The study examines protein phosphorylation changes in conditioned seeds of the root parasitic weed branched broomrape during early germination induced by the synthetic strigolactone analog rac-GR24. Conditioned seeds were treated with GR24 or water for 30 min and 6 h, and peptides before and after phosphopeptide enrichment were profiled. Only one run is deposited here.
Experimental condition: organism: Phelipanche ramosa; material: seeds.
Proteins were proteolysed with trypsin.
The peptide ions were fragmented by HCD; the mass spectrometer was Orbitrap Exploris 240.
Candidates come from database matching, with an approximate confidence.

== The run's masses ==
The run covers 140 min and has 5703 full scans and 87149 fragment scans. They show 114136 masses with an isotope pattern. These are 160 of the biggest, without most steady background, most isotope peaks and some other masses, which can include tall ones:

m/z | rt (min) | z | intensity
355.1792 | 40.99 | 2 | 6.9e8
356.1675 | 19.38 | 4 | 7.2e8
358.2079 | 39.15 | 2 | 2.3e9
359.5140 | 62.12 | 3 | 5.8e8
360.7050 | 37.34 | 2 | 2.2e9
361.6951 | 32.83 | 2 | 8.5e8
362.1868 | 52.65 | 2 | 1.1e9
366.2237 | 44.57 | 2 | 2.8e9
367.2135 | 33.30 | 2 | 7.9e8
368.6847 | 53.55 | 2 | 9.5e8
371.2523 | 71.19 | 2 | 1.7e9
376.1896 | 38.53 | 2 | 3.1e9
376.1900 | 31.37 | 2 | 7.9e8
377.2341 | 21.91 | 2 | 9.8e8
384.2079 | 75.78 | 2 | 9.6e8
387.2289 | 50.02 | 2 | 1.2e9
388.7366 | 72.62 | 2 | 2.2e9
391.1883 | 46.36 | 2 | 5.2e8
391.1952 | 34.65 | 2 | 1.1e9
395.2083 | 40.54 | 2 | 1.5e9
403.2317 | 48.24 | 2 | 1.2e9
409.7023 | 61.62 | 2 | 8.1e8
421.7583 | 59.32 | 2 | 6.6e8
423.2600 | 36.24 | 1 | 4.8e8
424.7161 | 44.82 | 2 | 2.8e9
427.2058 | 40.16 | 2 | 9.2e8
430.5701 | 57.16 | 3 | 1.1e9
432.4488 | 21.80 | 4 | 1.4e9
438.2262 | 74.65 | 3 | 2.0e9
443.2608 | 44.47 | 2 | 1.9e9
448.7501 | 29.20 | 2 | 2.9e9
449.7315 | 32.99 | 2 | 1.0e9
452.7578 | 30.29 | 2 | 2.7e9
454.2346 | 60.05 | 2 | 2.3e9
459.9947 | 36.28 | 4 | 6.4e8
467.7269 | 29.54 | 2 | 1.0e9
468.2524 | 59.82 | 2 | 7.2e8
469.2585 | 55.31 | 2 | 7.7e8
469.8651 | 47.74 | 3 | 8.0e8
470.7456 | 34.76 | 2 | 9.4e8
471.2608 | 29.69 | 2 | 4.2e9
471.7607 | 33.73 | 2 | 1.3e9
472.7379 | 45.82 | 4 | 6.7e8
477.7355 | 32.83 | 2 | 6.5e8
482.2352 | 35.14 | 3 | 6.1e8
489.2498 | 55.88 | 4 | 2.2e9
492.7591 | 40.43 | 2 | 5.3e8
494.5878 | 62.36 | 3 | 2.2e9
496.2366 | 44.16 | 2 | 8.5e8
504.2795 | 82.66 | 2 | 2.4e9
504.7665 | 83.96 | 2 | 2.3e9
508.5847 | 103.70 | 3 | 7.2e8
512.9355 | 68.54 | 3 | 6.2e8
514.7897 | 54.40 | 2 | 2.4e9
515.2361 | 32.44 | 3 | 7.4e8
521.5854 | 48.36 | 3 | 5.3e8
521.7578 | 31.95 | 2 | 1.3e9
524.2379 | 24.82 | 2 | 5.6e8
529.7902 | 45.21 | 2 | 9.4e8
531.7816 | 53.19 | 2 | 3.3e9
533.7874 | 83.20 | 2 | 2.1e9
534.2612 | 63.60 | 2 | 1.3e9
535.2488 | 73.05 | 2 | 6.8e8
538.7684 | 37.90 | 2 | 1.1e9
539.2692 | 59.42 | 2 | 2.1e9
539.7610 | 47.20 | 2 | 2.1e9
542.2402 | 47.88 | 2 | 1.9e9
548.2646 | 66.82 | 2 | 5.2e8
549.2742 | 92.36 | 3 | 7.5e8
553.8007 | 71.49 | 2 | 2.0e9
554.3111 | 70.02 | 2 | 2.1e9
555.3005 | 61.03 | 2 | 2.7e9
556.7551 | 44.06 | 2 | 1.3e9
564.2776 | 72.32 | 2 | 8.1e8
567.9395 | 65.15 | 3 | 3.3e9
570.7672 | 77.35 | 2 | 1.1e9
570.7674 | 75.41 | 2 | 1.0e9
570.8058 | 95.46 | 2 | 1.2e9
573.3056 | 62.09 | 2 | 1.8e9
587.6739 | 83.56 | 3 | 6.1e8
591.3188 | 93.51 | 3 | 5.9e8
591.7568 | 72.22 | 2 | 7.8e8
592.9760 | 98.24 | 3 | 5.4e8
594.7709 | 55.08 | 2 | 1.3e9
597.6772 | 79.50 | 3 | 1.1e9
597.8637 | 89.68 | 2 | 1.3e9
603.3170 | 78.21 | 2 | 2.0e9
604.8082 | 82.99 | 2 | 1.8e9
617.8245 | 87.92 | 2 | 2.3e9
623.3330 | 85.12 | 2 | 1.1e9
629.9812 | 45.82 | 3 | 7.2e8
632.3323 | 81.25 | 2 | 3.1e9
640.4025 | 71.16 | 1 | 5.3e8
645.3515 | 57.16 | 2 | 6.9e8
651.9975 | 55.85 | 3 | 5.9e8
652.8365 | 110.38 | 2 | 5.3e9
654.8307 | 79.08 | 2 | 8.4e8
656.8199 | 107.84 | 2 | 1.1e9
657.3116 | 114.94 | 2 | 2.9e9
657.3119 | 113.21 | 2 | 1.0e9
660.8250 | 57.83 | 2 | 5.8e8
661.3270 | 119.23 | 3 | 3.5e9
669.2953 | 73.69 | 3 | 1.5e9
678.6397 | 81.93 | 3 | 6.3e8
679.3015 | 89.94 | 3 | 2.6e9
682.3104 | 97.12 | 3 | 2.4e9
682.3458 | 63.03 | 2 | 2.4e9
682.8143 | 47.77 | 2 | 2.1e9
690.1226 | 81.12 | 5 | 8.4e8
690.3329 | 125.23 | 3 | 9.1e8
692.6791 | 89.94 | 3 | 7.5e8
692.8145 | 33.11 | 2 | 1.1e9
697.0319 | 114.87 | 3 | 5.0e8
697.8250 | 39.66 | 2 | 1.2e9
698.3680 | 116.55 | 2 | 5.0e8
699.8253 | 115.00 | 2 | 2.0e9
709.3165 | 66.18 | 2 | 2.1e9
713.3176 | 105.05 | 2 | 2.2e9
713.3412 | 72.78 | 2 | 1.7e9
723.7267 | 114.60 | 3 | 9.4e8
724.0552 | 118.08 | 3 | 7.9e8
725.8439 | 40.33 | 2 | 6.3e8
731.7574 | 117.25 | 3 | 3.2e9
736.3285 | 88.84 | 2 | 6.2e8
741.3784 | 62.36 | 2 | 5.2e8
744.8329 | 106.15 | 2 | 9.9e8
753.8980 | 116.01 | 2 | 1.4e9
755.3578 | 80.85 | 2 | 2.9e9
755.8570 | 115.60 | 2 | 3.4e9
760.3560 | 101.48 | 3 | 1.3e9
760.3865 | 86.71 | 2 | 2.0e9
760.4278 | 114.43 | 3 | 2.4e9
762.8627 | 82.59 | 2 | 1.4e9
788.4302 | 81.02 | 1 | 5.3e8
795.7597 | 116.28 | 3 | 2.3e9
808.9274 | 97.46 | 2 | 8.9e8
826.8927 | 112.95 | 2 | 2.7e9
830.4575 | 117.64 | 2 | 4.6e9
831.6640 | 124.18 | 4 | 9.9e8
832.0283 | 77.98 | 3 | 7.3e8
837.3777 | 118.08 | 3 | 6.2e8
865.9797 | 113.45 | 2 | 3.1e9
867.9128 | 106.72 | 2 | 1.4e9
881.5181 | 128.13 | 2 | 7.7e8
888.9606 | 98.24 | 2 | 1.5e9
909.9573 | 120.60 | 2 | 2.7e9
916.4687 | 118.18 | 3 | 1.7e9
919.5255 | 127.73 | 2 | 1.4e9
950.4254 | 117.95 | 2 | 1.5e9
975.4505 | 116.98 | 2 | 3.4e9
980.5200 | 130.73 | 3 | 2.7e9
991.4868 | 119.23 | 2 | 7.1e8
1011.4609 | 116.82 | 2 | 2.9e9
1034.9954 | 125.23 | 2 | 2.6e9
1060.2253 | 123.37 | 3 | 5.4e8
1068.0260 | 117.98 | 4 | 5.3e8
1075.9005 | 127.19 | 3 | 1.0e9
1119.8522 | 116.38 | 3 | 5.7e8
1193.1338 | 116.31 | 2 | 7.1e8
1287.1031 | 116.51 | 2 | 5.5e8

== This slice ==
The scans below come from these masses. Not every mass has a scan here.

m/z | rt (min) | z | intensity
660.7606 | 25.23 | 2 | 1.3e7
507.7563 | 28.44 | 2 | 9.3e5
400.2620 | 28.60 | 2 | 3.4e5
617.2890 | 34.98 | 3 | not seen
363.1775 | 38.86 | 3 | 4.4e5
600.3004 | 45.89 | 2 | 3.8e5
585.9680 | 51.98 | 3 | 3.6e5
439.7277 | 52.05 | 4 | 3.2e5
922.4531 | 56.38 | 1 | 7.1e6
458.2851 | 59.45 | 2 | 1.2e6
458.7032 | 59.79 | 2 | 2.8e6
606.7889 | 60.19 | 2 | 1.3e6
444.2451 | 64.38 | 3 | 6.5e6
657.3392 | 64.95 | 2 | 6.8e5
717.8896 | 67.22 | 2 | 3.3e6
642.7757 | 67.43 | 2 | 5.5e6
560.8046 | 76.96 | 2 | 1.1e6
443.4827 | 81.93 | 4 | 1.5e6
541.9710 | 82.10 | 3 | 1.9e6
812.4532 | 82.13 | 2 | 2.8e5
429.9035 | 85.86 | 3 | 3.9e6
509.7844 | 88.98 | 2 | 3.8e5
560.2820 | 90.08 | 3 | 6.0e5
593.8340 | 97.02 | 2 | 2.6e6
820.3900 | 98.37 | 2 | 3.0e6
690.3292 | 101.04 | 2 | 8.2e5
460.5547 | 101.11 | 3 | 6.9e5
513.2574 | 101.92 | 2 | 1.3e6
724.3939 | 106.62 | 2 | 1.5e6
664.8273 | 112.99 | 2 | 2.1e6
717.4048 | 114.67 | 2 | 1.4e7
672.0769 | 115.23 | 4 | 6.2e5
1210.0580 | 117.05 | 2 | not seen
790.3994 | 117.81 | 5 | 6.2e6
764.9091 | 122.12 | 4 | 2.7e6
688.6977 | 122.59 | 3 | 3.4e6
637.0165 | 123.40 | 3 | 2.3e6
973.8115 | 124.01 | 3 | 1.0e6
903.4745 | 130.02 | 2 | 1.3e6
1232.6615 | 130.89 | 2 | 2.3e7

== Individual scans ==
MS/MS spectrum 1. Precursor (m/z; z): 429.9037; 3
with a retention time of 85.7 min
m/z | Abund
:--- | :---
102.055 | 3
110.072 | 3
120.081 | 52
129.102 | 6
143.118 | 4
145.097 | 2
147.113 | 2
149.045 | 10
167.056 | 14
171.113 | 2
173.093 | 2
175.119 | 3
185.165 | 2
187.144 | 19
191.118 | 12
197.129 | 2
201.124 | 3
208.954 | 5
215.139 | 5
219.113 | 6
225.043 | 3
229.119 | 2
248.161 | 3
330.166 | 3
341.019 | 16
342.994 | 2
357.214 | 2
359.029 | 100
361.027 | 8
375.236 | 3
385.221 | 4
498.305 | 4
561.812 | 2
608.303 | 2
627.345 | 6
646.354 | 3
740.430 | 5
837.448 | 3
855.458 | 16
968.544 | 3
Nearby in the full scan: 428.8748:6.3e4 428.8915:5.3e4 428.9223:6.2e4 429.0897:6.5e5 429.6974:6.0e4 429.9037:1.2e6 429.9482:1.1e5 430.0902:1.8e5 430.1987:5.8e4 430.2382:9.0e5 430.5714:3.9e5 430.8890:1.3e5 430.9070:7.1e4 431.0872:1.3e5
Peak annotations: none
Putative IDs: none found

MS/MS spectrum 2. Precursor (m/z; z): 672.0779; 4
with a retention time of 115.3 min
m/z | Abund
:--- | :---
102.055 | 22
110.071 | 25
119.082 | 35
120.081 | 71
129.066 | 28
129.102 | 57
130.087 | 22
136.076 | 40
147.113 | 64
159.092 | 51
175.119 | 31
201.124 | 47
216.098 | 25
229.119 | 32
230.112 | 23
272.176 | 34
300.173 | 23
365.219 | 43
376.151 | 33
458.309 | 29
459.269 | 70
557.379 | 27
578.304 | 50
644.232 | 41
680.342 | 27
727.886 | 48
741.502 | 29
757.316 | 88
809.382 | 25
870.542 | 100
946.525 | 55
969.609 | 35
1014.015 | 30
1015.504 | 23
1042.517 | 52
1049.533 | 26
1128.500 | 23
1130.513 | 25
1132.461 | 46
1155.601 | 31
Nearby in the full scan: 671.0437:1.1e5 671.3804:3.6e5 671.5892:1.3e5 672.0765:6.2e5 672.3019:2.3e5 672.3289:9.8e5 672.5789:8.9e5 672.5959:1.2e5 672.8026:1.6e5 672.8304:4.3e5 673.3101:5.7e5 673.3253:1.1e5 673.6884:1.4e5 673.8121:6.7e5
Peak annotations: {"757.316": "b(6)", "120.081": "F immonium", "147.113": "y(1)", "129.102": "y(1)-H2O", "1042.517": "y(9)", "159.092": "W immonium", "578.304": "y(10)++", "727.886": "y(12)++", "1132.461": "b(9)", "644.232": "b(5)", "136.076": "Y immonium", "376.151": "internal PYD", "1155.601": "y(10)", "110.071": "H immonium", "102.055": "E immonium", "130.087": "y(1)-NH3"}
Putative IDs:
1. FDEHDIPYDVLWLDIEHTDGKK | 0.90

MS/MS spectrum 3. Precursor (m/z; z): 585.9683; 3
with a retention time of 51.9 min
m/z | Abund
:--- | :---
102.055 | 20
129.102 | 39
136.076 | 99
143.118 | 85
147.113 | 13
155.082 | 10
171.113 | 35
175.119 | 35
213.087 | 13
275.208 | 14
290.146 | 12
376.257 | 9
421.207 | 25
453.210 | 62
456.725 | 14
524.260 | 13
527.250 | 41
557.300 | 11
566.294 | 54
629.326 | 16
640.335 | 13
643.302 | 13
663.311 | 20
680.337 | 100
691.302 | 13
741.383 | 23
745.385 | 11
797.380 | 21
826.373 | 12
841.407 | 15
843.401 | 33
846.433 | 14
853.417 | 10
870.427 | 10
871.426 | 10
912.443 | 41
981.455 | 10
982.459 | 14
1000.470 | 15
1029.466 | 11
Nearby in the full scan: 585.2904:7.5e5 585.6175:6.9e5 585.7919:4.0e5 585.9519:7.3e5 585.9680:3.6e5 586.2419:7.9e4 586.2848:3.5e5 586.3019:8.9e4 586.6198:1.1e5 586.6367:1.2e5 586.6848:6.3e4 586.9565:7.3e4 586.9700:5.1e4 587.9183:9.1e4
Peak annotations: {"175.119": "y(1)", "797.380": "b(8)", "102.055": "E immonium", "846.433": "y(7)", "524.260": "y(14)+++", "643.302": "b(6)", "557.300": "y(10)++", "745.385": "y(6)"}
Putative IDs:
1. KGDNDLPGLTDTEKPR | 0.90

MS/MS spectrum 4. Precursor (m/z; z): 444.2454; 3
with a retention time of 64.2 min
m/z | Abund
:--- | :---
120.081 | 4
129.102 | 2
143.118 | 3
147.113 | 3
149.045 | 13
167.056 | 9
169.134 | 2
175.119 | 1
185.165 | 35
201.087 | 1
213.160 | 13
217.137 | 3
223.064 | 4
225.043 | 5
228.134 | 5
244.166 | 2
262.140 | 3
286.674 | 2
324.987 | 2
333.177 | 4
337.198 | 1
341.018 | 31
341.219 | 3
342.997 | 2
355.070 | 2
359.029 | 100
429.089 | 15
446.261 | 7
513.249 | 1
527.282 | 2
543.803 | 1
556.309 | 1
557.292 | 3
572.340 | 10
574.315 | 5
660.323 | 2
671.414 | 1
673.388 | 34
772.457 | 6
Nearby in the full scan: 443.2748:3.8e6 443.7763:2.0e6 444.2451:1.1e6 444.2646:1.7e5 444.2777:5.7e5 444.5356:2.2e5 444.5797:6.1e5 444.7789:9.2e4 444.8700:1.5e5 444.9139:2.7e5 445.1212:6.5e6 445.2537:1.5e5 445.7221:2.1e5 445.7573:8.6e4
Peak annotations: {"572.340": "y(5)", "120.081": "F immonium", "147.113": "y(1)", "217.137": "a(2)", "129.102": "y(1)-H2O", "286.674": "y(5)++", "660.323": "b(6)", "671.414": "y(6)", "543.803": "y(10)++", "513.249": "b(5)"}
Putative IDs:
1. IMGPNFVPGE[Methyl]KK | 0.30
2. IMGPNFVPGEK[Methyl]K | 0.10
3. something unlisted | 0.60
Positional isomers that this scan does not fully resolve.

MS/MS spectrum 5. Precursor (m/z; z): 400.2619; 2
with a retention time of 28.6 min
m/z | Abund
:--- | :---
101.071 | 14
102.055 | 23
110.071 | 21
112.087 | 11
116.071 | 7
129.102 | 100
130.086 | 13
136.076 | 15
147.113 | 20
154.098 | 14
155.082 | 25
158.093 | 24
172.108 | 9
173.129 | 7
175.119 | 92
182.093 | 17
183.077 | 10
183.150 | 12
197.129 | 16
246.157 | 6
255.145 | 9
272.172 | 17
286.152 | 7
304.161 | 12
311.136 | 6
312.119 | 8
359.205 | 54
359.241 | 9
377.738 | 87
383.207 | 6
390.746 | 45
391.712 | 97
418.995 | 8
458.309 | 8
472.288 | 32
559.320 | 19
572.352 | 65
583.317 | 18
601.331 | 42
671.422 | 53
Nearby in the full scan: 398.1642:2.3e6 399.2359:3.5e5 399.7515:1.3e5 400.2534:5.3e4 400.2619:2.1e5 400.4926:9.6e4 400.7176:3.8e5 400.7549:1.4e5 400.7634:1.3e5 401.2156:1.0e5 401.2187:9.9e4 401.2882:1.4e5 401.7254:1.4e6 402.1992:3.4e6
Peak annotations: {"175.119": "y(1)", "572.352": "y(5)", "671.422": "y(6)", "158.093": "y(1)-NH3", "112.087": "R-NH3 immonium", "359.241": "y(3)", "458.309": "y(4)", "246.157": "y(2)"}
Putative IDs:
1. KVNVLAR | 0.99

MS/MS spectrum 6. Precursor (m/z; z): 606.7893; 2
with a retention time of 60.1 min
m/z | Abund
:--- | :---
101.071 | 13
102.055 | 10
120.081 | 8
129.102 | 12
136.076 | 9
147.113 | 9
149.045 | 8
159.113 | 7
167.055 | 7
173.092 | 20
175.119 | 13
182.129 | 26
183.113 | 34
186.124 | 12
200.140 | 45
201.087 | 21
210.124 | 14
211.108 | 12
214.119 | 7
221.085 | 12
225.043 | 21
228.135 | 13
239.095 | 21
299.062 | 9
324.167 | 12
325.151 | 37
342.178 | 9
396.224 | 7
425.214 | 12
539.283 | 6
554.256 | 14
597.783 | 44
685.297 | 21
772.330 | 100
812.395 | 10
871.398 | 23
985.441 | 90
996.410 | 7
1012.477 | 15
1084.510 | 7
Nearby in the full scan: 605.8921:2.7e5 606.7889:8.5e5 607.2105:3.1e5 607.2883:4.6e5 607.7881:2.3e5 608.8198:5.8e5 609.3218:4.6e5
Peak annotations: {"772.330": "y(6)", "985.441": "y(8)", "200.140": "a(2)", "597.783": "parent-H2O++", "325.151": "b(3)-NH3", "871.398": "y(7)", "685.297": "y(5)", "210.124": "b(2)-H2O", "554.256": "y(4)", "101.071": "a(1)", "175.119": "y(1)", "228.135": "b(2)", "211.108": "b(2)-NH3", "425.214": "y(3)", "186.124": "internal VN-CO", "324.167": "b(3)-H2O", "102.055": "E immonium", "342.178": "b(3)", "136.076": "Y immonium", "1084.510": "y(9)", "214.119": "internal VN"}
Putative IDs:
1. QVNVSMEYSR | 0.99

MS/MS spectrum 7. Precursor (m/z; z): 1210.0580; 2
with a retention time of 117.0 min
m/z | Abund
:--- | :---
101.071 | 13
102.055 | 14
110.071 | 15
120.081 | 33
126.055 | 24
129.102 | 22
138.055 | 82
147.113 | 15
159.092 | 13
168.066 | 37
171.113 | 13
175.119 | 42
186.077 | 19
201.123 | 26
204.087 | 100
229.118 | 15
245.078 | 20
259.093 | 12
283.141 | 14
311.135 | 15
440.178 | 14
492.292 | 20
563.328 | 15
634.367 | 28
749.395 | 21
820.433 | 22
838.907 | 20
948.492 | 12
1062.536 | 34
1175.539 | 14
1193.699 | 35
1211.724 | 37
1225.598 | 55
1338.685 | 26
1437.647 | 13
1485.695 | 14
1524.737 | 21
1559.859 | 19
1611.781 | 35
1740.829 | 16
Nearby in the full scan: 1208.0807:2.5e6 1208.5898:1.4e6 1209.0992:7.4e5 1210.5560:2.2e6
Peak annotations: {"1225.598": "y(11)", "175.119": "y(1)", "1611.781": "y(15)", "1062.536": "y(10)", "120.081": "F immonium", "634.367": "y(6)", "1338.685": "y(12)", "820.433": "y(8)", "749.395": "y(7)", "492.292": "y(4)", "245.078": "b(2)", "1740.829": "y(16)", "563.328": "y(5)", "102.055": "a(1)", "101.071": "Q immonium", "948.492": "y(9)"}
Putative IDs:
1. Q[Deamidated]DISSFEGSEIYNQADAAGFIR | 0.90

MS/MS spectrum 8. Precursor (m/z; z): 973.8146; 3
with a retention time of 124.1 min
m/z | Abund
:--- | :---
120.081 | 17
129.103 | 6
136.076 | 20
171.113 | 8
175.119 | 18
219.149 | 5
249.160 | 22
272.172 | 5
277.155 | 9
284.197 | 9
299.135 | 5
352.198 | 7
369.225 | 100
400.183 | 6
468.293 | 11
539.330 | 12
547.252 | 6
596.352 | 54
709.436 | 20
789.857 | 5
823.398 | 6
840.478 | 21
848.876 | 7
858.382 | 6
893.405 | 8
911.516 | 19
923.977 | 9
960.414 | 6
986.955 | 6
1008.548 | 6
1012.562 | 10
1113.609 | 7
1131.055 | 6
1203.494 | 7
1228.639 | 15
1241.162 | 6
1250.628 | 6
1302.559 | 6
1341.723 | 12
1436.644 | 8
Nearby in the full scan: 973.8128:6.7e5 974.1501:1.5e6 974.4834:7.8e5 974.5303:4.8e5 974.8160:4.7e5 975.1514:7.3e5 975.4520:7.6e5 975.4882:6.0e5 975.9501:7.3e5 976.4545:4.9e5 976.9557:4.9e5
Peak annotations: {"369.225": "y(3)", "596.352": "y(6)", "249.160": "a(2)", "840.478": "y(8)", "136.076": "Y immonium", "709.436": "y(7)", "911.516": "y(9)", "175.119": "y(1)", "120.081": "F immonium", "1228.639": "y(12)", "1341.723": "y(13)", "539.330": "y(5)", "468.293": "y(4)", "1012.562": "y(10)", "277.155": "b(2)", "923.977": "y(17)++", "171.113": "internal LG", "893.405": "b(8)-NH3", "352.198": "y(3)-NH3", "1113.609": "y(11)", "547.252": "internal PSNTF", "400.183": "internal PSNT", "823.398": "b(7)", "272.172": "y(2)", "299.135": "internal PSN"}
Putative IDs:
1. YIPSNTFSYYDQVLDTTAMLGAVPPR | 0.99

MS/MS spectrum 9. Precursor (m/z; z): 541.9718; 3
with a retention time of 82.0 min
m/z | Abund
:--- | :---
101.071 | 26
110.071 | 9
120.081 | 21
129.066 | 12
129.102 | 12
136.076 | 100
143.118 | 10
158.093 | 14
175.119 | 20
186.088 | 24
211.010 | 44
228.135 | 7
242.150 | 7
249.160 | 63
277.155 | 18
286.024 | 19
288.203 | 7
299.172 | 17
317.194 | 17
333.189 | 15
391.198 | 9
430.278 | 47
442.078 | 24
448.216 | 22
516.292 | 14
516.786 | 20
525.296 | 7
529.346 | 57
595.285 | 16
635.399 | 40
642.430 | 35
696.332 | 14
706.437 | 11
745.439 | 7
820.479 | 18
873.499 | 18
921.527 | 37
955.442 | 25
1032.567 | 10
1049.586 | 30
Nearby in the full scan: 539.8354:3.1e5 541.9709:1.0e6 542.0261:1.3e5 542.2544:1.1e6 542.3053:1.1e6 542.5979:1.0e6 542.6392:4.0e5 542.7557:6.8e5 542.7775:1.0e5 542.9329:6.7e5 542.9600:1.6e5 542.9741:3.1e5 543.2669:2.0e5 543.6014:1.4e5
Peak annotations: {"136.076": "Y immonium", "249.160": "a(2)", "635.399": "y(5)", "921.527": "y(8)", "1049.586": "y(9)", "101.071": "Q immonium", "186.088": "internal NA", "516.786": "y(9)-NH3++", "175.119": "y(1)", "820.479": "y(7)", "277.155": "b(2)", "299.172": "internal LNA", "158.093": "y(1)-NH3", "516.292": "y(9)-H2O++", "706.437": "y(6)", "1032.567": "y(9)-NH3", "391.198": "b(3)", "110.071": "H immonium", "242.150": "internal IQ", "228.135": "internal LN", "525.296": "y(9)++", "288.203": "y(2)"}
Putative IDs:
1. YLNAIQTNAPHLLR | 0.99

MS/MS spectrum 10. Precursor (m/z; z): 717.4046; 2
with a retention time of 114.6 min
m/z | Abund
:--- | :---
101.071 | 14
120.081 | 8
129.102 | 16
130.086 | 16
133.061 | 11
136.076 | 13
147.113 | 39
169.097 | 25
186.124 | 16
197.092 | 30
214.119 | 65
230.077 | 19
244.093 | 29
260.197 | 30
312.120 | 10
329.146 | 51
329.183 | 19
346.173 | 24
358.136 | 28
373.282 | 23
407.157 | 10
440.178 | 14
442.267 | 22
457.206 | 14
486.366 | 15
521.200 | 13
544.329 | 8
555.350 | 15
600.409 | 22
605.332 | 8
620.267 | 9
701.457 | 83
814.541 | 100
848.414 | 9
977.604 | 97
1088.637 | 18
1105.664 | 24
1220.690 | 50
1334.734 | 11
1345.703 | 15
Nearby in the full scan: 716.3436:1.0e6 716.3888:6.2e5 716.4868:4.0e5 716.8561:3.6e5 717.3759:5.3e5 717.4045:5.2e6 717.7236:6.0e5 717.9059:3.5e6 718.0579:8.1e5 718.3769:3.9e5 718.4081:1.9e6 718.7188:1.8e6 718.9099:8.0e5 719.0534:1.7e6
Peak annotations: {"814.541": "y(7)", "977.604": "y(8)", "701.457": "y(6)", "214.119": "b(2)", "329.146": "b(3)", "1220.690": "y(10)", "147.113": "y(1)", "260.197": "y(2)", "197.092": "b(2)-NH3", "244.093": "internal DQ", "358.136": "internal NDQ", "1105.664": "y(9)", "373.282": "y(3)", "600.409": "y(5)", "442.267": "internal LTNL", "230.077": "internal ND", "329.183": "internal LTN", "1088.637": "y(9)-NH3", "129.102": "y(1)-H2O", "130.086": "y(1)-NH3", "186.124": "a(2)", "486.366": "y(4)", "457.206": "b(4)", "101.071": "Q immonium", "440.178": "b(4)-NH3", "521.200": "internal NDQY", "136.076": "Y immonium", "1334.734": "y(11)", "312.120": "b(3)-NH3", "407.157": "internal DQY", "620.267": "b(5)", "544.329": "y(9)-H2O++"}
Putative IDs:
1. VNDQYLTNLLLK | 0.99

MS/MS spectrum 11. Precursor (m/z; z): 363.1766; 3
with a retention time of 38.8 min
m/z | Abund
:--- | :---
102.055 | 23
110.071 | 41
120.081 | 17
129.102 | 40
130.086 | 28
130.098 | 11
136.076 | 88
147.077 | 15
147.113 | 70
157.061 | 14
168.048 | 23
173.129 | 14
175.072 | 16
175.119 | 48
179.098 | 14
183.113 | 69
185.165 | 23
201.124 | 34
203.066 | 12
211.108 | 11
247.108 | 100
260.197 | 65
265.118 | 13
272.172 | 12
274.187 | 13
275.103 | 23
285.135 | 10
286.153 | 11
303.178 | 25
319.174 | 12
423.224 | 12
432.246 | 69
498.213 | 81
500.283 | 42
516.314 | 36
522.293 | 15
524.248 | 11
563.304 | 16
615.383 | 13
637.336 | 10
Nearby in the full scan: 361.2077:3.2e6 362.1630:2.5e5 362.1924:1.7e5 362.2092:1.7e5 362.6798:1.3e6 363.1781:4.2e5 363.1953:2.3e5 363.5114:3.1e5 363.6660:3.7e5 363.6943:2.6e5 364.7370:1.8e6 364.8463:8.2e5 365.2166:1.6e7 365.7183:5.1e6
Peak annotations: {"175.119": "y(1)", "500.283": "y(4)", "110.071": "H immonium", "102.055": "E immonium", "120.081": "F immonium", "175.072": "b(2)", "147.077": "a(2)", "157.061": "b(2)-H2O", "274.187": "y(2)", "319.174": "y(5)++", "637.336": "y(5)"}
Putative IDs:
1. SSEFHPEVR | 0.98

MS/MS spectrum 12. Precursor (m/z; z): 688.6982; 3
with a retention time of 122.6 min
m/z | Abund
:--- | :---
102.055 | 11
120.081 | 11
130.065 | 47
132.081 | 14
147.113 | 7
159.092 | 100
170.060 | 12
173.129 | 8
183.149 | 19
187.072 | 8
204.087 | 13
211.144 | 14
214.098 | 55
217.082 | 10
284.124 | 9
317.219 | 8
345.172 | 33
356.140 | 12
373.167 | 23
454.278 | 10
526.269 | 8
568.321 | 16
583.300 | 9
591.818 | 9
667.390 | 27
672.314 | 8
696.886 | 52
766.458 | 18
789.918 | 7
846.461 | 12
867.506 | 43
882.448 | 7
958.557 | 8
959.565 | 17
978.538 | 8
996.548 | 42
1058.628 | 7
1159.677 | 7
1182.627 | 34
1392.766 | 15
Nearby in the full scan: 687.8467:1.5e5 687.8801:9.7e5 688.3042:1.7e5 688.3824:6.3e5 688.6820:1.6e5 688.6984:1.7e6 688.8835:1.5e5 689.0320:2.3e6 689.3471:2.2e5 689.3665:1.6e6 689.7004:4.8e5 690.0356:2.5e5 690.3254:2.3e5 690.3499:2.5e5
Peak annotations: {"159.092": "W immonium", "696.886": "y(12)++", "867.506": "y(8)", "996.548": "y(9)", "1182.627": "y(10)", "345.172": "a(2)", "667.390": "y(6)", "373.167": "b(2)", "183.149": "internal PL-CO", "766.458": "y(7)", "568.321": "y(5)", "1392.766": "y(12)", "211.144": "internal PL", "846.461": "y(15)++", "102.055": "E immonium", "454.278": "y(4)", "284.124": "internal GEP", "591.818": "y(10)++", "583.300": "y(10)-NH3++", "672.314": "b(5)", "526.269": "internal EPLW", "187.072": "internal GE", "317.219": "y(3)", "978.538": "y(9)-H2O", "882.448": "b(7)", "789.918": "y(14)++", "147.113": "y(1)"}
Putative IDs:
1. WWLGEPLWETVVNHGLK | 0.99

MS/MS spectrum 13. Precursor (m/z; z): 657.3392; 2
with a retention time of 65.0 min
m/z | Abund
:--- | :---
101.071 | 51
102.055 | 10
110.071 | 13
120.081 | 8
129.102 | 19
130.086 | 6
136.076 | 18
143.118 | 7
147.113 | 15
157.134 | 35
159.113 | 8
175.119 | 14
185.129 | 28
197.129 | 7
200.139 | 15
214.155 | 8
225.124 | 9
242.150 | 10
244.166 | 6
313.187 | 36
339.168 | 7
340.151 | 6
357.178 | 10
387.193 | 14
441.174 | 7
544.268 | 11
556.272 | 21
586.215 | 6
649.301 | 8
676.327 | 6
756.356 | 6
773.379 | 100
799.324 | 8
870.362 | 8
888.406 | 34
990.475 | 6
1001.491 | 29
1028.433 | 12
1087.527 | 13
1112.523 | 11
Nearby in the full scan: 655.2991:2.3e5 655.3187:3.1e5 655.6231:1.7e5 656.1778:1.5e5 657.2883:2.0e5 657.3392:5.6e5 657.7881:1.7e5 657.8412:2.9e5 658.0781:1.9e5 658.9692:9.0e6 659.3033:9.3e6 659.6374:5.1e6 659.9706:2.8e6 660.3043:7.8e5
Peak annotations: {"773.379": "y(7)", "101.071": "Q immonium", "313.187": "b(3)", "157.134": "a(2)", "888.406": "y(8)", "1001.491": "y(9)", "185.129": "b(2)", "556.272": "y(10)-H2O++", "129.102": "y(1)-H2O", "147.113": "y(1)", "387.193": "y(7)++", "1112.523": "y(10)-NH3", "544.268": "y(5)-H2O", "242.150": "internal LQ", "357.178": "internal QLD", "214.155": "internal LQ-CO", "441.174": "internal DPNN", "130.086": "y(1)-NH3", "756.356": "y(7)-NH3", "676.327": "y(6)"}
Putative IDs:
1. ALQLDPNNDSVK | 0.99

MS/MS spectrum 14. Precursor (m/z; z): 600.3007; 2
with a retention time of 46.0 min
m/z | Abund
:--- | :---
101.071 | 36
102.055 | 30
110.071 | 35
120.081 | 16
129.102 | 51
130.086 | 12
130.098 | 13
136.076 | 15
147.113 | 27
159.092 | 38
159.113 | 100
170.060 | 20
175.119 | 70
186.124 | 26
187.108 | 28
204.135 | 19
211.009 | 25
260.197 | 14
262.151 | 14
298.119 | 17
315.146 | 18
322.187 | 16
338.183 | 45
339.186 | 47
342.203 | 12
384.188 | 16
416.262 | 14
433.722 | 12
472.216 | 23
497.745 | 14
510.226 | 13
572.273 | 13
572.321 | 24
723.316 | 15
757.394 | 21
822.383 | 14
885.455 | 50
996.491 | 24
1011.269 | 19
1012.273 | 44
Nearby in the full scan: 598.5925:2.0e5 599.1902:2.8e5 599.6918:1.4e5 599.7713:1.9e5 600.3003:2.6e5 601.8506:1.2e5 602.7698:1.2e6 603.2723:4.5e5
Peak annotations: none
Putative IDs: no confident match

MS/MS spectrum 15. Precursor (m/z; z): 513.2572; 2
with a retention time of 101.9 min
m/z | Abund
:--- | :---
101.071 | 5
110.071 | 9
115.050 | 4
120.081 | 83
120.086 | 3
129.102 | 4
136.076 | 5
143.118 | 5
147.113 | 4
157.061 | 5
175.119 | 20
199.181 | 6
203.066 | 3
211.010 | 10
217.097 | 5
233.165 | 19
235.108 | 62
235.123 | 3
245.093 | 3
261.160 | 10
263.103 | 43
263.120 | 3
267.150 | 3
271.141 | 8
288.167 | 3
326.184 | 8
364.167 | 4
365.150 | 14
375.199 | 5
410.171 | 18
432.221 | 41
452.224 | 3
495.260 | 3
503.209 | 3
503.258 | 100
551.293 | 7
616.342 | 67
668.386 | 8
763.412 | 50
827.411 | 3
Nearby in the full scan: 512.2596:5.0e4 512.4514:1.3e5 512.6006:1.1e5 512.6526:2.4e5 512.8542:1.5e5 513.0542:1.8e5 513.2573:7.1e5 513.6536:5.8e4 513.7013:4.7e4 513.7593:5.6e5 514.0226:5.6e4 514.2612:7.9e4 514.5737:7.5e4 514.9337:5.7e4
Peak annotations: {"503.258": "y(5)", "120.081": "F immonium", "616.342": "y(6)", "235.108": "a(2)", "763.412": "y(7)", "263.103": "b(2)", "432.221": "y(4)", "233.165": "internal FL-CO", "410.171": "b(3)", "261.160": "internal FL", "375.199": "y(3)", "129.102": "y(1)-H2O", "147.113": "y(1)", "245.093": "b(2)-H2O"}
Putative IDs:
1. DFFLAGNNK | 0.98

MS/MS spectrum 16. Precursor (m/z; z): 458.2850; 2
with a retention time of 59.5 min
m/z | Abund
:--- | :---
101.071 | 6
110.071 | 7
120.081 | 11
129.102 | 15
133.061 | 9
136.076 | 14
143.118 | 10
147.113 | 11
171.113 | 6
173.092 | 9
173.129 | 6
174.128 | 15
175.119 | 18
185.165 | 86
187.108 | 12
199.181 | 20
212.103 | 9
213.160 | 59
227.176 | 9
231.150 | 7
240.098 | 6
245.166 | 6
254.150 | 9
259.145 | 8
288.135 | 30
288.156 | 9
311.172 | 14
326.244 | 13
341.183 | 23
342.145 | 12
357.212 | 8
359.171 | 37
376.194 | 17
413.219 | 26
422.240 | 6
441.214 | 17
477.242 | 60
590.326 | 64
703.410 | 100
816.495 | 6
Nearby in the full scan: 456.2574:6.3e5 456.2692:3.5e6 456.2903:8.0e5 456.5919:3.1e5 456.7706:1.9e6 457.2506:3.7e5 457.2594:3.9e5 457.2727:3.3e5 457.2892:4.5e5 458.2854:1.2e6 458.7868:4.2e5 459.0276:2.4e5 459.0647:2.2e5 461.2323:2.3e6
Peak annotations: {"703.410": "y(7)", "185.165": "a(2)", "590.326": "y(6)", "477.242": "y(5)", "213.160": "b(2)", "359.171": "y(4)-NH3", "199.181": "internal II-CO", "175.119": "y(1)", "376.194": "y(4)", "326.244": "b(3)", "227.176": "internal II", "816.495": "y(8)"}
Putative IDs:
1. VIILTGSGR | 0.99

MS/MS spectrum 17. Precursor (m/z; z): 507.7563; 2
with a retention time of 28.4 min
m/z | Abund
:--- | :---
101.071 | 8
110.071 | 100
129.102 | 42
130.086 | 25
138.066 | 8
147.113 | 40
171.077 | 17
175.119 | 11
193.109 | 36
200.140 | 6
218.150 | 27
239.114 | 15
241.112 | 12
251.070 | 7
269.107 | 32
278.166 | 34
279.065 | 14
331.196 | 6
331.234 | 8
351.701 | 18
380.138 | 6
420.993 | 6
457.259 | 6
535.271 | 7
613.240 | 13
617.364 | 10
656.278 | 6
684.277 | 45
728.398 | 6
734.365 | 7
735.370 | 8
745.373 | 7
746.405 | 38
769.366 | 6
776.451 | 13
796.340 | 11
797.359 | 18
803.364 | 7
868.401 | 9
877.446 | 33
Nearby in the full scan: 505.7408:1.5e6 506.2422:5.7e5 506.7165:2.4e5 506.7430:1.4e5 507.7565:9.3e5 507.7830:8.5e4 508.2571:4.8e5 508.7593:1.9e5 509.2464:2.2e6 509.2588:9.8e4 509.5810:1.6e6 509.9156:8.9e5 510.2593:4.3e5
Peak annotations: {"110.071": "H immonium", "684.277": "b(7)", "129.102": "y(1)-H2O", "147.113": "y(1)", "746.405": "y(8)", "877.446": "y(9)", "269.107": "b(2)", "218.150": "y(2)", "130.086": "y(1)-NH3", "797.359": "b(8)", "613.240": "b(6)", "241.112": "a(2)", "617.364": "y(7)", "868.401": "b(9)", "331.234": "y(3)", "380.138": "b(3)-H2O", "200.140": "y(2)-H2O", "728.398": "y(8)-H2O", "769.366": "a(8)"}
Putative IDs:
1. HMESAGALAK | 0.99

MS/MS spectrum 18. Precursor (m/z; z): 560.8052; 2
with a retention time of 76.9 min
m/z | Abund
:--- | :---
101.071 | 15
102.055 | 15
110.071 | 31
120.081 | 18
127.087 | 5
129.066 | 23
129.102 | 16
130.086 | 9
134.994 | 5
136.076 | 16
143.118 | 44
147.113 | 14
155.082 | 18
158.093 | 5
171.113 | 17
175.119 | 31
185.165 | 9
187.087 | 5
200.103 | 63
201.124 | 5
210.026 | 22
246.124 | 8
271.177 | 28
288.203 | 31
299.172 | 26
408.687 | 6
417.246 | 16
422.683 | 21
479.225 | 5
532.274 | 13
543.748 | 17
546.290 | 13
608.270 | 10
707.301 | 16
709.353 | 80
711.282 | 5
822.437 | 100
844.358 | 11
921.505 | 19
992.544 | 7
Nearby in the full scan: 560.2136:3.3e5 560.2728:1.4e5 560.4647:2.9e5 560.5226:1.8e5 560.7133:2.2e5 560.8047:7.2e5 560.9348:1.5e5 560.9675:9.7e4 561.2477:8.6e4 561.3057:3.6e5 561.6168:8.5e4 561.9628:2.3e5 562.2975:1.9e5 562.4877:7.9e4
Peak annotations: {"822.437": "y(6)", "709.353": "y(5)", "200.103": "b(3)", "143.118": "internal AV-CO", "175.119": "y(1)", "288.203": "y(2)", "271.177": "y(2)-NH3", "299.172": "b(4)", "129.066": "b(2)", "921.505": "y(7)", "171.113": "internal AV", "136.076": "Y immonium", "417.246": "y(3)", "101.071": "a(2)", "102.055": "E immonium", "546.290": "y(4)", "992.544": "y(8)", "158.093": "y(1)-NH3"}
Putative IDs:
1. GAAVIYEEIR | 0.99

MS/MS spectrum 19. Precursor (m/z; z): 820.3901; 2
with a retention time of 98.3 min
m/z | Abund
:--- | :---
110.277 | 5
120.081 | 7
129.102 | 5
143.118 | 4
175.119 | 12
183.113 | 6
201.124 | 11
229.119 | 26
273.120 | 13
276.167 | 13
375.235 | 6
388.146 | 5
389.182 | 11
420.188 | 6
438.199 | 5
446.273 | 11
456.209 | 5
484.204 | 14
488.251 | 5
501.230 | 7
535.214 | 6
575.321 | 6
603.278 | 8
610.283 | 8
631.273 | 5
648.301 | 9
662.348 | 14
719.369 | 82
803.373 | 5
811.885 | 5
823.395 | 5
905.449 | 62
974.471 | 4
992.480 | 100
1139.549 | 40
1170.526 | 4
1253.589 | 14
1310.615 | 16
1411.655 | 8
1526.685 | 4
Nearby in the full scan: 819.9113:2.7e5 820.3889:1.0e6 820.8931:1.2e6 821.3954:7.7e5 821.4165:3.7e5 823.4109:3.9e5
Peak annotations: {"992.480": "y(9)", "719.369": "y(7)", "905.449": "y(8)", "1139.549": "y(10)", "229.119": "b(2)", "1310.615": "y(12)", "662.348": "y(6)", "484.204": "b(5)-NH3", "1253.589": "y(11)", "276.167": "y(2)", "273.120": "internal TGN", "175.119": "y(1)", "446.273": "y(4)", "201.124": "a(2)", "648.301": "b(6)", "1411.655": "y(13)", "120.081": "F immonium", "501.230": "b(5)", "575.321": "y(5)", "375.235": "y(3)", "420.188": "internal TGNF", "388.146": "internal DTGN", "811.885": "parent-NH3++", "631.273": "b(6)-NH3", "974.471": "y(9)-H2O", "1526.685": "y(14)"}
Putative IDs:
1. LDTGNFSWGSEAVTR | 0.99

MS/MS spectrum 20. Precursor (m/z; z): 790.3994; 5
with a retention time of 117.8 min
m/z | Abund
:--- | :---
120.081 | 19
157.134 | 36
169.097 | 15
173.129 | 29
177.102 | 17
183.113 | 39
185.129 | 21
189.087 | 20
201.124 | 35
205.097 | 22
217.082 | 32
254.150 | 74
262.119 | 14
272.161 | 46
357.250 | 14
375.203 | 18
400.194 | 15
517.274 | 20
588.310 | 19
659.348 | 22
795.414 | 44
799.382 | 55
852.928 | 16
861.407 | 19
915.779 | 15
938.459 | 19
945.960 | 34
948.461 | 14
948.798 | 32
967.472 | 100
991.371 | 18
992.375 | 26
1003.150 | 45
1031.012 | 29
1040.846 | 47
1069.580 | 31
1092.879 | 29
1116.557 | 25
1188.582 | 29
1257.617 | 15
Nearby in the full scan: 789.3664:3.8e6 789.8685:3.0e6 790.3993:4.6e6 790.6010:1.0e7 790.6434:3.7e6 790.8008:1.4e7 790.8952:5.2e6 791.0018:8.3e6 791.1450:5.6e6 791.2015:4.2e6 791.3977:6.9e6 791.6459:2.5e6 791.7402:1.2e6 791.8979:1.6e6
Peak annotations: {"254.150": "b(3)-H2O", "1040.846": "y(28)+++", "272.161": "b(3)", "1003.150": "y(27)+++", "795.414": "y(14)++", "183.113": "b(2)-H2O", "157.134": "internal AL-CO", "201.124": "b(2)", "945.960": "y(17)++", "217.082": "internal SE", "948.798": "y(26)+++", "1069.580": "y(9)", "1031.012": "y(19)++", "173.129": "a(2)", "1188.582": "y(22)++", "1092.879": "y(30)+++", "1116.557": "y(31)+++", "185.129": "internal AL", "189.087": "internal SE-CO", "120.081": "F immonium", "852.928": "y(15)++", "915.779": "y(25)+++"}
Putative IDs:
1. ISALSEAGVIYVMTHDSIGLGEDGPTHQPIEHLASFR | 0.75
2. ISALSEAGVIYVMTHDSIGLGEDGPTHQPIEHIASFR | 0.15
I/L variants: identical fragment masses.

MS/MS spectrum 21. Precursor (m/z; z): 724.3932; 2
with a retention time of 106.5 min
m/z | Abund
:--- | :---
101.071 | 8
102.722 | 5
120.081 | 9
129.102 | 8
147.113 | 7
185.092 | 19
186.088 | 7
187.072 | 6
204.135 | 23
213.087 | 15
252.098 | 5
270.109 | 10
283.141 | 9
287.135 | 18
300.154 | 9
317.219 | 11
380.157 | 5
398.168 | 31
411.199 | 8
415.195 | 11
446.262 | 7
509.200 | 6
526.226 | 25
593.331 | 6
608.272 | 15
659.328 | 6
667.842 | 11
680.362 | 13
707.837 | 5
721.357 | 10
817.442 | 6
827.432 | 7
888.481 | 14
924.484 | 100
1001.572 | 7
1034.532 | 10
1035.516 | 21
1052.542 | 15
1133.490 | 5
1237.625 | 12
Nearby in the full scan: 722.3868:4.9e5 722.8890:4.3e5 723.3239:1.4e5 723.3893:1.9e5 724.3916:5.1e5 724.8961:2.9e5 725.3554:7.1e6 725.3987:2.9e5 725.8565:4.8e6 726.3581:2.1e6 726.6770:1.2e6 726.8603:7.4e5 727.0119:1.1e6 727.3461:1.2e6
Peak annotations: none
Putative IDs: unassigned

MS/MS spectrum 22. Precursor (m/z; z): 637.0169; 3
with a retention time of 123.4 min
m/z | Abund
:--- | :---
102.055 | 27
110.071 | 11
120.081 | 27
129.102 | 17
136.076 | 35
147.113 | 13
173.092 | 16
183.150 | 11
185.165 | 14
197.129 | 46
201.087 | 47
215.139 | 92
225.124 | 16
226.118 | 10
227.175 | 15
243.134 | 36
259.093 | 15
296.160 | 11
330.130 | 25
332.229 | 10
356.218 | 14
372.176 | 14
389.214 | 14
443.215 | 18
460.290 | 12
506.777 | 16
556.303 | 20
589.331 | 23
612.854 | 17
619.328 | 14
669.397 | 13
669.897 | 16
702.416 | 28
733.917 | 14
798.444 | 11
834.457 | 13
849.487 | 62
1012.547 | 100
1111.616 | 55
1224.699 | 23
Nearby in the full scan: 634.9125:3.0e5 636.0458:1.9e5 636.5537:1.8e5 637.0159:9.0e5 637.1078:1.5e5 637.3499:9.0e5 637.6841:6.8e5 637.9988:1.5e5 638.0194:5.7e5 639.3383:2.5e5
Peak annotations: {"1012.547": "y(8)", "215.139": "a(2)", "849.487": "y(7)", "1111.616": "y(9)", "201.087": "internal AE", "243.134": "b(2)", "136.076": "Y immonium", "702.416": "y(6)", "102.055": "a(1)", "120.081": "F immonium", "330.130": "internal AEE", "589.331": "y(5)", "1224.699": "y(10)", "443.215": "b(4)", "612.854": "y(10)++", "129.102": "y(1)-H2O", "173.092": "internal AE-CO", "506.777": "y(8)++", "225.124": "b(2)-H2O", "669.897": "y(11)++ isotope", "227.175": "internal LL", "259.093": "internal EE", "733.917": "y(12)++", "372.176": "internal EEL", "356.218": "internal ELL", "147.113": "y(1)", "669.397": "y(11)++", "460.290": "y(4)", "798.444": "y(13)++", "296.160": "b(3)-H2O", "332.229": "y(3)"}
Putative IDs:
1. ELAEELLVYFIEQGKK | 0.99

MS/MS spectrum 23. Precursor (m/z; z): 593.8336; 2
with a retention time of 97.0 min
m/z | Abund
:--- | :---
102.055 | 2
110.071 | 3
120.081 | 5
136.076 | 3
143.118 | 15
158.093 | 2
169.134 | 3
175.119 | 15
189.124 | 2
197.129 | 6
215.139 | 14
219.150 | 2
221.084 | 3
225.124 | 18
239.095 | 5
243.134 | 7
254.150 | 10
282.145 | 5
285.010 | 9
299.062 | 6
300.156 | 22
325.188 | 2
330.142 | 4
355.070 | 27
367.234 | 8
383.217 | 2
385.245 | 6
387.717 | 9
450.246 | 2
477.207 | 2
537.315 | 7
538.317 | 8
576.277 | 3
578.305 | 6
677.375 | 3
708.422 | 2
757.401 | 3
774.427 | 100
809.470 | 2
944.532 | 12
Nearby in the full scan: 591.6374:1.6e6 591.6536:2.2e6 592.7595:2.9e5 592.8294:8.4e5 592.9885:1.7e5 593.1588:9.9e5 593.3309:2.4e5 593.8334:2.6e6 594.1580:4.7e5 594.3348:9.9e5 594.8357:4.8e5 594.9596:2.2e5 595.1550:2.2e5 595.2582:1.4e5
Peak annotations: {"774.427": "y(6)", "300.156": "b(3)", "225.124": "b(2)-H2O", "175.119": "y(1)", "215.139": "a(2)", "944.532": "y(8)", "387.717": "y(6)++", "367.234": "internal GIPV", "243.134": "b(2)", "197.129": "internal PV", "578.305": "y(4)", "282.145": "b(3)-H2O", "120.081": "F immonium", "757.401": "y(6)-NH3", "169.134": "internal PV-CO", "677.375": "y(5)", "158.093": "y(1)-NH3", "325.188": "internal PVQ", "450.246": "y(3)", "102.055": "a(1)"}
Putative IDs:
1. ELGIPVQFQR | 0.99

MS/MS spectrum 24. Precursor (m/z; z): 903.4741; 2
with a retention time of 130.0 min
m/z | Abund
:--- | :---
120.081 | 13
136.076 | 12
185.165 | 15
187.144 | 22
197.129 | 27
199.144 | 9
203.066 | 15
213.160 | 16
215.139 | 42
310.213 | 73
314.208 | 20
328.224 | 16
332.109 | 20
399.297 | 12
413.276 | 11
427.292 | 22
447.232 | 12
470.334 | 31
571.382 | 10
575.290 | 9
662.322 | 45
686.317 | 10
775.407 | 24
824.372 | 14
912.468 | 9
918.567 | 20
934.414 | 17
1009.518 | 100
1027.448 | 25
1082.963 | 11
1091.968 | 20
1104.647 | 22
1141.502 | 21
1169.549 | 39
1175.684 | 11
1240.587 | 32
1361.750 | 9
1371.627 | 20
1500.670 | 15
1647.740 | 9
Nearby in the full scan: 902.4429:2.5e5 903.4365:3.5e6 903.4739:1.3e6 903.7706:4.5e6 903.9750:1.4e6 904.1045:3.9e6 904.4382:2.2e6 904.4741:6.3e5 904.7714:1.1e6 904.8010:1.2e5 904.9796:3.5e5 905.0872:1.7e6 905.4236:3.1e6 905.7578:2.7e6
Peak annotations: {"470.334": "y(4)", "1104.647": "y(9)", "332.109": "b(3)", "918.567": "y(8)", "203.066": "b(2)", "120.081": "F immonium", "1175.684": "y(10)", "571.382": "y(5)", "1361.750": "y(12)"}
Putative IDs:
1. SDELDAAWSLFTPLLK | 0.99

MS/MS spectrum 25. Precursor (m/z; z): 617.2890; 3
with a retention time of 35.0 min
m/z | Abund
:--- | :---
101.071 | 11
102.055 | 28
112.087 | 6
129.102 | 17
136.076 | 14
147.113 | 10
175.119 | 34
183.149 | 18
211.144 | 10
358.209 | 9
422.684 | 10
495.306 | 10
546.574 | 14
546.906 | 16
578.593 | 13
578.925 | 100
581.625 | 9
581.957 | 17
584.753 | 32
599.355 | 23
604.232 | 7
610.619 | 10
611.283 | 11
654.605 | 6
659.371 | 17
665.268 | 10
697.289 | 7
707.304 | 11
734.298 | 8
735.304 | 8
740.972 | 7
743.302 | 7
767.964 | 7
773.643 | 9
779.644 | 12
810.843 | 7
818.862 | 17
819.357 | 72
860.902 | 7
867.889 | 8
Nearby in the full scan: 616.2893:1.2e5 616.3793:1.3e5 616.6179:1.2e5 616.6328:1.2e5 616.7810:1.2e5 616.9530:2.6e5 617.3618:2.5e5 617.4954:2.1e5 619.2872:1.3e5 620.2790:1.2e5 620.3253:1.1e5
Peak annotations: none
Putative IDs: unassigned

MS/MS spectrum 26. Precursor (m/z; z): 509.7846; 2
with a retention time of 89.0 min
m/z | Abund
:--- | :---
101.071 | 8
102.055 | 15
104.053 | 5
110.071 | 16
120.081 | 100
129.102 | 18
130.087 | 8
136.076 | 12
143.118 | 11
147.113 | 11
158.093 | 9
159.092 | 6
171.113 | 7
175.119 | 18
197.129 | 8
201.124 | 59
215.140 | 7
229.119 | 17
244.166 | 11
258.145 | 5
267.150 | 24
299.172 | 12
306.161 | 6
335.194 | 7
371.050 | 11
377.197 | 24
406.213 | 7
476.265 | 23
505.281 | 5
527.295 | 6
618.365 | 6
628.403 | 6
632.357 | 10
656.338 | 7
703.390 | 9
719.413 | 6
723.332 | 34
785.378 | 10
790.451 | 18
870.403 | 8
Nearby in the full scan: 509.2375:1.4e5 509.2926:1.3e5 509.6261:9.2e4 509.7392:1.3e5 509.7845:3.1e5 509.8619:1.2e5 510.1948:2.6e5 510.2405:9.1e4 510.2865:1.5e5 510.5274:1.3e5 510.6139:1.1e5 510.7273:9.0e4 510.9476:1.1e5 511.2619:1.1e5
Peak annotations: {"201.124": "a(2)", "790.451": "y(7)", "129.102": "y(1)-H2O", "229.119": "b(2)", "147.113": "y(1)", "130.087": "y(1)-NH3", "101.071": "Q immonium", "406.213": "y(3)", "618.365": "y(5)", "719.413": "y(6)", "505.281": "y(4)", "104.053": "M immonium", "258.145": "y(2)-NH3"}
Putative IDs:
1. DIATIVMQK | 0.99

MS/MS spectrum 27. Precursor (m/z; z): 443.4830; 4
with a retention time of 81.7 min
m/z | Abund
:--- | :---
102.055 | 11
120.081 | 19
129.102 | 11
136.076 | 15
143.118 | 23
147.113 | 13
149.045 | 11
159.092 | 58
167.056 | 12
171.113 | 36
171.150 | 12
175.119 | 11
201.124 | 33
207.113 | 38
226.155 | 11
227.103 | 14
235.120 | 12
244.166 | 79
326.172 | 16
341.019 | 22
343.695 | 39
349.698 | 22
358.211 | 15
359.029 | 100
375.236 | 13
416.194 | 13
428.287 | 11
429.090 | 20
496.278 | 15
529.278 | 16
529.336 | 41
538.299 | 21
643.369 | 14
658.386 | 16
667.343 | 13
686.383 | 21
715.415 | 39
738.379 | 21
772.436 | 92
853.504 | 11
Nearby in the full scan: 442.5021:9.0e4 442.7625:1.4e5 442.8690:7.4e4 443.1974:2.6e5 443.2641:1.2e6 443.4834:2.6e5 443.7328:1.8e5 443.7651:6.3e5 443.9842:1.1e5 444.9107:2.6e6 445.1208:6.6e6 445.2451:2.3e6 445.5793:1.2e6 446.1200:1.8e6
Peak annotations: {"207.113": "a(2)", "120.081": "F immonium", "136.076": "Y immonium", "643.369": "y(5)", "853.504": "y(7)", "175.119": "y(1)"}
Putative IDs:
1. SFPHTYGQPLAHFLR | 0.60
2. something unlisted | 0.40

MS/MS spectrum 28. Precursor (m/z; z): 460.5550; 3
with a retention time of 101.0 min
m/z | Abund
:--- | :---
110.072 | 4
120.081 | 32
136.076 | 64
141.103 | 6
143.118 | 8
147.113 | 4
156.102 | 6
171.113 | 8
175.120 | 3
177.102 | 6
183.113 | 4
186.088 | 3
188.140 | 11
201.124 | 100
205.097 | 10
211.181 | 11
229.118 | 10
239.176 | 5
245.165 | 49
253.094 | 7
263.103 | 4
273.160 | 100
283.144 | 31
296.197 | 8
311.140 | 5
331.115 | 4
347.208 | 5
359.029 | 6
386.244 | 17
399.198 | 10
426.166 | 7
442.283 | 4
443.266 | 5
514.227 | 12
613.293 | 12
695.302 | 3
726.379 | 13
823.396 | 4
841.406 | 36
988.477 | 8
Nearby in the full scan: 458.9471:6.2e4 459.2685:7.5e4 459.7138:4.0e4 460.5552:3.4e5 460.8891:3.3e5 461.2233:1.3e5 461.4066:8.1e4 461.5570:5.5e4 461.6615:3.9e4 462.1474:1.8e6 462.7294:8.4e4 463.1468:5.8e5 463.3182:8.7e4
Peak annotations: {"201.124": "a(2)", "136.076": "Y immonium", "841.406": "y(7)", "120.081": "F immonium", "283.144": "internal YF-CO", "726.379": "y(6)", "613.293": "y(5)", "514.227": "y(4)", "399.198": "y(3)", "229.118": "b(2)", "988.477": "y(8)", "426.166": "internal YFD", "253.094": "internal DH", "311.140": "internal YF", "263.103": "internal FD", "110.072": "H immonium", "823.396": "y(7)-H2O", "147.113": "y(1)"}
Putative IDs:
1. DIYFDLVDHDK | 0.99

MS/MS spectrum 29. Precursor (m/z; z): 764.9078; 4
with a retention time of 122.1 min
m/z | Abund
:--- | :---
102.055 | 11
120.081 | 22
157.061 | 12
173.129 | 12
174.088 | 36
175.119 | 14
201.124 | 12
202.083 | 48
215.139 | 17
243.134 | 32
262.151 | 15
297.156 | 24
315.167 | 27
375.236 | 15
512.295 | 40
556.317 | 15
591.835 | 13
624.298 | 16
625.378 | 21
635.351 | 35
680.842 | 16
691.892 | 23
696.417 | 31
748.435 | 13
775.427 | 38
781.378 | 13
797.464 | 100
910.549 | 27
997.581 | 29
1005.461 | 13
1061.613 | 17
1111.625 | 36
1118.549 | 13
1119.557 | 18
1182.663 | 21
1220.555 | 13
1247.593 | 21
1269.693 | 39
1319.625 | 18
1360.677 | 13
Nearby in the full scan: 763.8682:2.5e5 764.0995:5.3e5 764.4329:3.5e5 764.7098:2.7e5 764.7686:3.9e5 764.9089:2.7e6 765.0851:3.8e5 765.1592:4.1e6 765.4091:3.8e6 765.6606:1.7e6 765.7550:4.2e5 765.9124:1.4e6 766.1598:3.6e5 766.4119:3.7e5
Peak annotations: none
Putative IDs: unidentified

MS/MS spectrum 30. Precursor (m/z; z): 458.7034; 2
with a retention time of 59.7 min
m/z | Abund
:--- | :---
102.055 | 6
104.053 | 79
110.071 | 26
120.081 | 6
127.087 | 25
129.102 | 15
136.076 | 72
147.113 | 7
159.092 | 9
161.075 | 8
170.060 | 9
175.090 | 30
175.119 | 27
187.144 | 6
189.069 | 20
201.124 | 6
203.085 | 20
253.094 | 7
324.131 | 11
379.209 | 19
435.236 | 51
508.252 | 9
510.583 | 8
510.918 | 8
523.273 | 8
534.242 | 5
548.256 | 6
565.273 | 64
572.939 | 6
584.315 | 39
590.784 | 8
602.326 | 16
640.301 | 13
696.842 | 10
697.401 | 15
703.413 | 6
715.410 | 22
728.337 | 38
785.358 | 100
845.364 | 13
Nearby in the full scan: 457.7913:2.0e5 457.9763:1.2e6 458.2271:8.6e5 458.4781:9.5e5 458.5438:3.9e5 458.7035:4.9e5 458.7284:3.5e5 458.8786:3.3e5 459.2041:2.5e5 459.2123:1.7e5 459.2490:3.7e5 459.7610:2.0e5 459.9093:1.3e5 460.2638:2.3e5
Peak annotations: {"785.358": "y(7)", "104.053": "M immonium", "136.076": "Y immonium", "565.273": "y(5)", "728.337": "y(6)", "175.119": "y(1)", "189.069": "b(2)", "379.209": "y(3)", "508.252": "y(4)", "161.075": "a(2)", "102.055": "E immonium", "120.081": "F immonium"}
Putative IDs:
1. MGYGEGFR | 0.99

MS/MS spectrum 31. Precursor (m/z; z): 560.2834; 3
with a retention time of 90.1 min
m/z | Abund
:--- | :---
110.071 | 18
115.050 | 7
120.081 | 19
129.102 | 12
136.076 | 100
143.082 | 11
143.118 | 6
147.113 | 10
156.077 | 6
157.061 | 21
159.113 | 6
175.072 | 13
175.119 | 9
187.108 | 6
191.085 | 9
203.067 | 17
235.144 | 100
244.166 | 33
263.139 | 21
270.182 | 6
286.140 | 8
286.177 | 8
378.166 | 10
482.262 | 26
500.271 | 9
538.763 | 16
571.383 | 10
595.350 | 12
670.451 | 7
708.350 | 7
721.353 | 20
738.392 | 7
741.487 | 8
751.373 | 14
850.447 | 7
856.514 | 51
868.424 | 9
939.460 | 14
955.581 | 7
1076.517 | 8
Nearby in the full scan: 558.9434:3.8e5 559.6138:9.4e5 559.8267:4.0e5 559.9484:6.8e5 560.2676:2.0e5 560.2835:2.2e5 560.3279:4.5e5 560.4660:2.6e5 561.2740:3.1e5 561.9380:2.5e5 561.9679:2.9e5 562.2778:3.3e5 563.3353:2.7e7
Peak annotations: {"721.353": "y(6)", "120.081": "F immonium", "110.071": "H immonium", "538.763": "y(9)++", "939.460": "y(8)", "129.102": "y(1)-H2O", "147.113": "y(1)", "868.424": "y(7)", "1076.517": "y(9)"}
Putative IDs:
1. SESAIIHAFPFNSEK with an M+2 precursor | 0.85
2. something unlisted | 0.15

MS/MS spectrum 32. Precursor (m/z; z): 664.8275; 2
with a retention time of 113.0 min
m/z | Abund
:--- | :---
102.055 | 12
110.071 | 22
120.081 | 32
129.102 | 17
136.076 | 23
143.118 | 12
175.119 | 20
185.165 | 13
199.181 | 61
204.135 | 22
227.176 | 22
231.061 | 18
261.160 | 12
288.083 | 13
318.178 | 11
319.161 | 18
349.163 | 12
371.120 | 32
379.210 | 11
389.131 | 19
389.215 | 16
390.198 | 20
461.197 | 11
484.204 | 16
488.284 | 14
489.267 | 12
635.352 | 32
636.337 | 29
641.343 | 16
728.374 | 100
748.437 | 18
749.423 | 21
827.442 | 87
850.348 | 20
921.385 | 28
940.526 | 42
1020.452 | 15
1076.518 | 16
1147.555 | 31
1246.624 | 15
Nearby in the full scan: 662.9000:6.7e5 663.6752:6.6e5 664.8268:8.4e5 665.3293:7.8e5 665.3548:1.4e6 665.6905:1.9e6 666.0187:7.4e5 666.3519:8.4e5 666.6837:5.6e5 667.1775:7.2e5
Peak annotations: {"728.374": "y(6)", "827.442": "y(7)", "940.526": "y(8)", "120.081": "F immonium", "371.120": "b(4)-H2O", "136.076": "Y immonium", "175.119": "y(1)", "389.131": "b(4)", "231.061": "b(2)", "484.204": "b(5)-H2O", "641.343": "y(5)", "288.083": "b(3)", "379.210": "y(3)"}
Putative IDs:
1. DDGTLVSYVGFR | 0.99

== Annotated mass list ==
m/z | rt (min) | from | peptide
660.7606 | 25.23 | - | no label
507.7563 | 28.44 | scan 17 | HMESAGALAK
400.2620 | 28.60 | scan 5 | KVNVLAR
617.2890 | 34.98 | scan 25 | no label
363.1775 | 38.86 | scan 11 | SSEFHPEVR
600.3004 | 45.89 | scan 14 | no label
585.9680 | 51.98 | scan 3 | KGDNDLPGLTDTEKPR
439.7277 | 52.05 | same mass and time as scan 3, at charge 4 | KGDNDLPGLTDTEKPR
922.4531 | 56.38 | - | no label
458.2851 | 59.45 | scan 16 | VIILTGSGR
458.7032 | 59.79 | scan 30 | MGYGEGFR
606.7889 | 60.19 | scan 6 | QVNVSMEYSR
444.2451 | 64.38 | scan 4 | IMGPNFVPGE[Methyl]KK (only a guess)
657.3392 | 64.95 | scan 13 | ALQLDPNNDSVK
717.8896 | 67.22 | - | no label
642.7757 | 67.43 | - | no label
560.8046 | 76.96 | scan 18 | GAAVIYEEIR
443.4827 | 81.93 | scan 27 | SFPHTYGQPLAHFLR (uncertain)
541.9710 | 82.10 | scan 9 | YLNAIQTNAPHLLR
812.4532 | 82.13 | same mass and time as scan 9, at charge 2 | YLNAIQTNAPHLLR
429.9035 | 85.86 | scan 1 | no label
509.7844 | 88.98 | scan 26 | DIATIVMQK
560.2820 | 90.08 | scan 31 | SESAIIHAFPFNSEK with an M+2 precursor
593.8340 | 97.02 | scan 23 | ELGIPVQFQR
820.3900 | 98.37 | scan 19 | LDTGNFSWGSEAVTR
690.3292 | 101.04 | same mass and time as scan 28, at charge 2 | DIYFDLVDHDK
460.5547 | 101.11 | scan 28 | DIYFDLVDHDK
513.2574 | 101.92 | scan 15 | DFFLAGNNK
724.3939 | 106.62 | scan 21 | no label
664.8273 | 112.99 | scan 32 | DDGTLVSYVGFR
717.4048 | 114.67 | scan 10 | VNDQYLTNLLLK
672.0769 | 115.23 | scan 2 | FDEHDIPYDVLWLDIEHTDGKK
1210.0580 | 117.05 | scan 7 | Q[Deamidated]DISSFEGSEIYNQADAAGFIR
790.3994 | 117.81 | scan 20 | ISALSEAGVIYVMTHDSIGLGEDGPTHQPIEHLASFR (I or L uncertain)
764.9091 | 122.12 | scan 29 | no label
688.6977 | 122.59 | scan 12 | WWLGEPLWETVVNHGLK
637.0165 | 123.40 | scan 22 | ELAEELLVYFIEQGKK
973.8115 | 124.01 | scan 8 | YIPSNTFSYYDQVLDTTAMLGAVPPR
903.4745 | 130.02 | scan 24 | SDELDAAWSLFTPLLK
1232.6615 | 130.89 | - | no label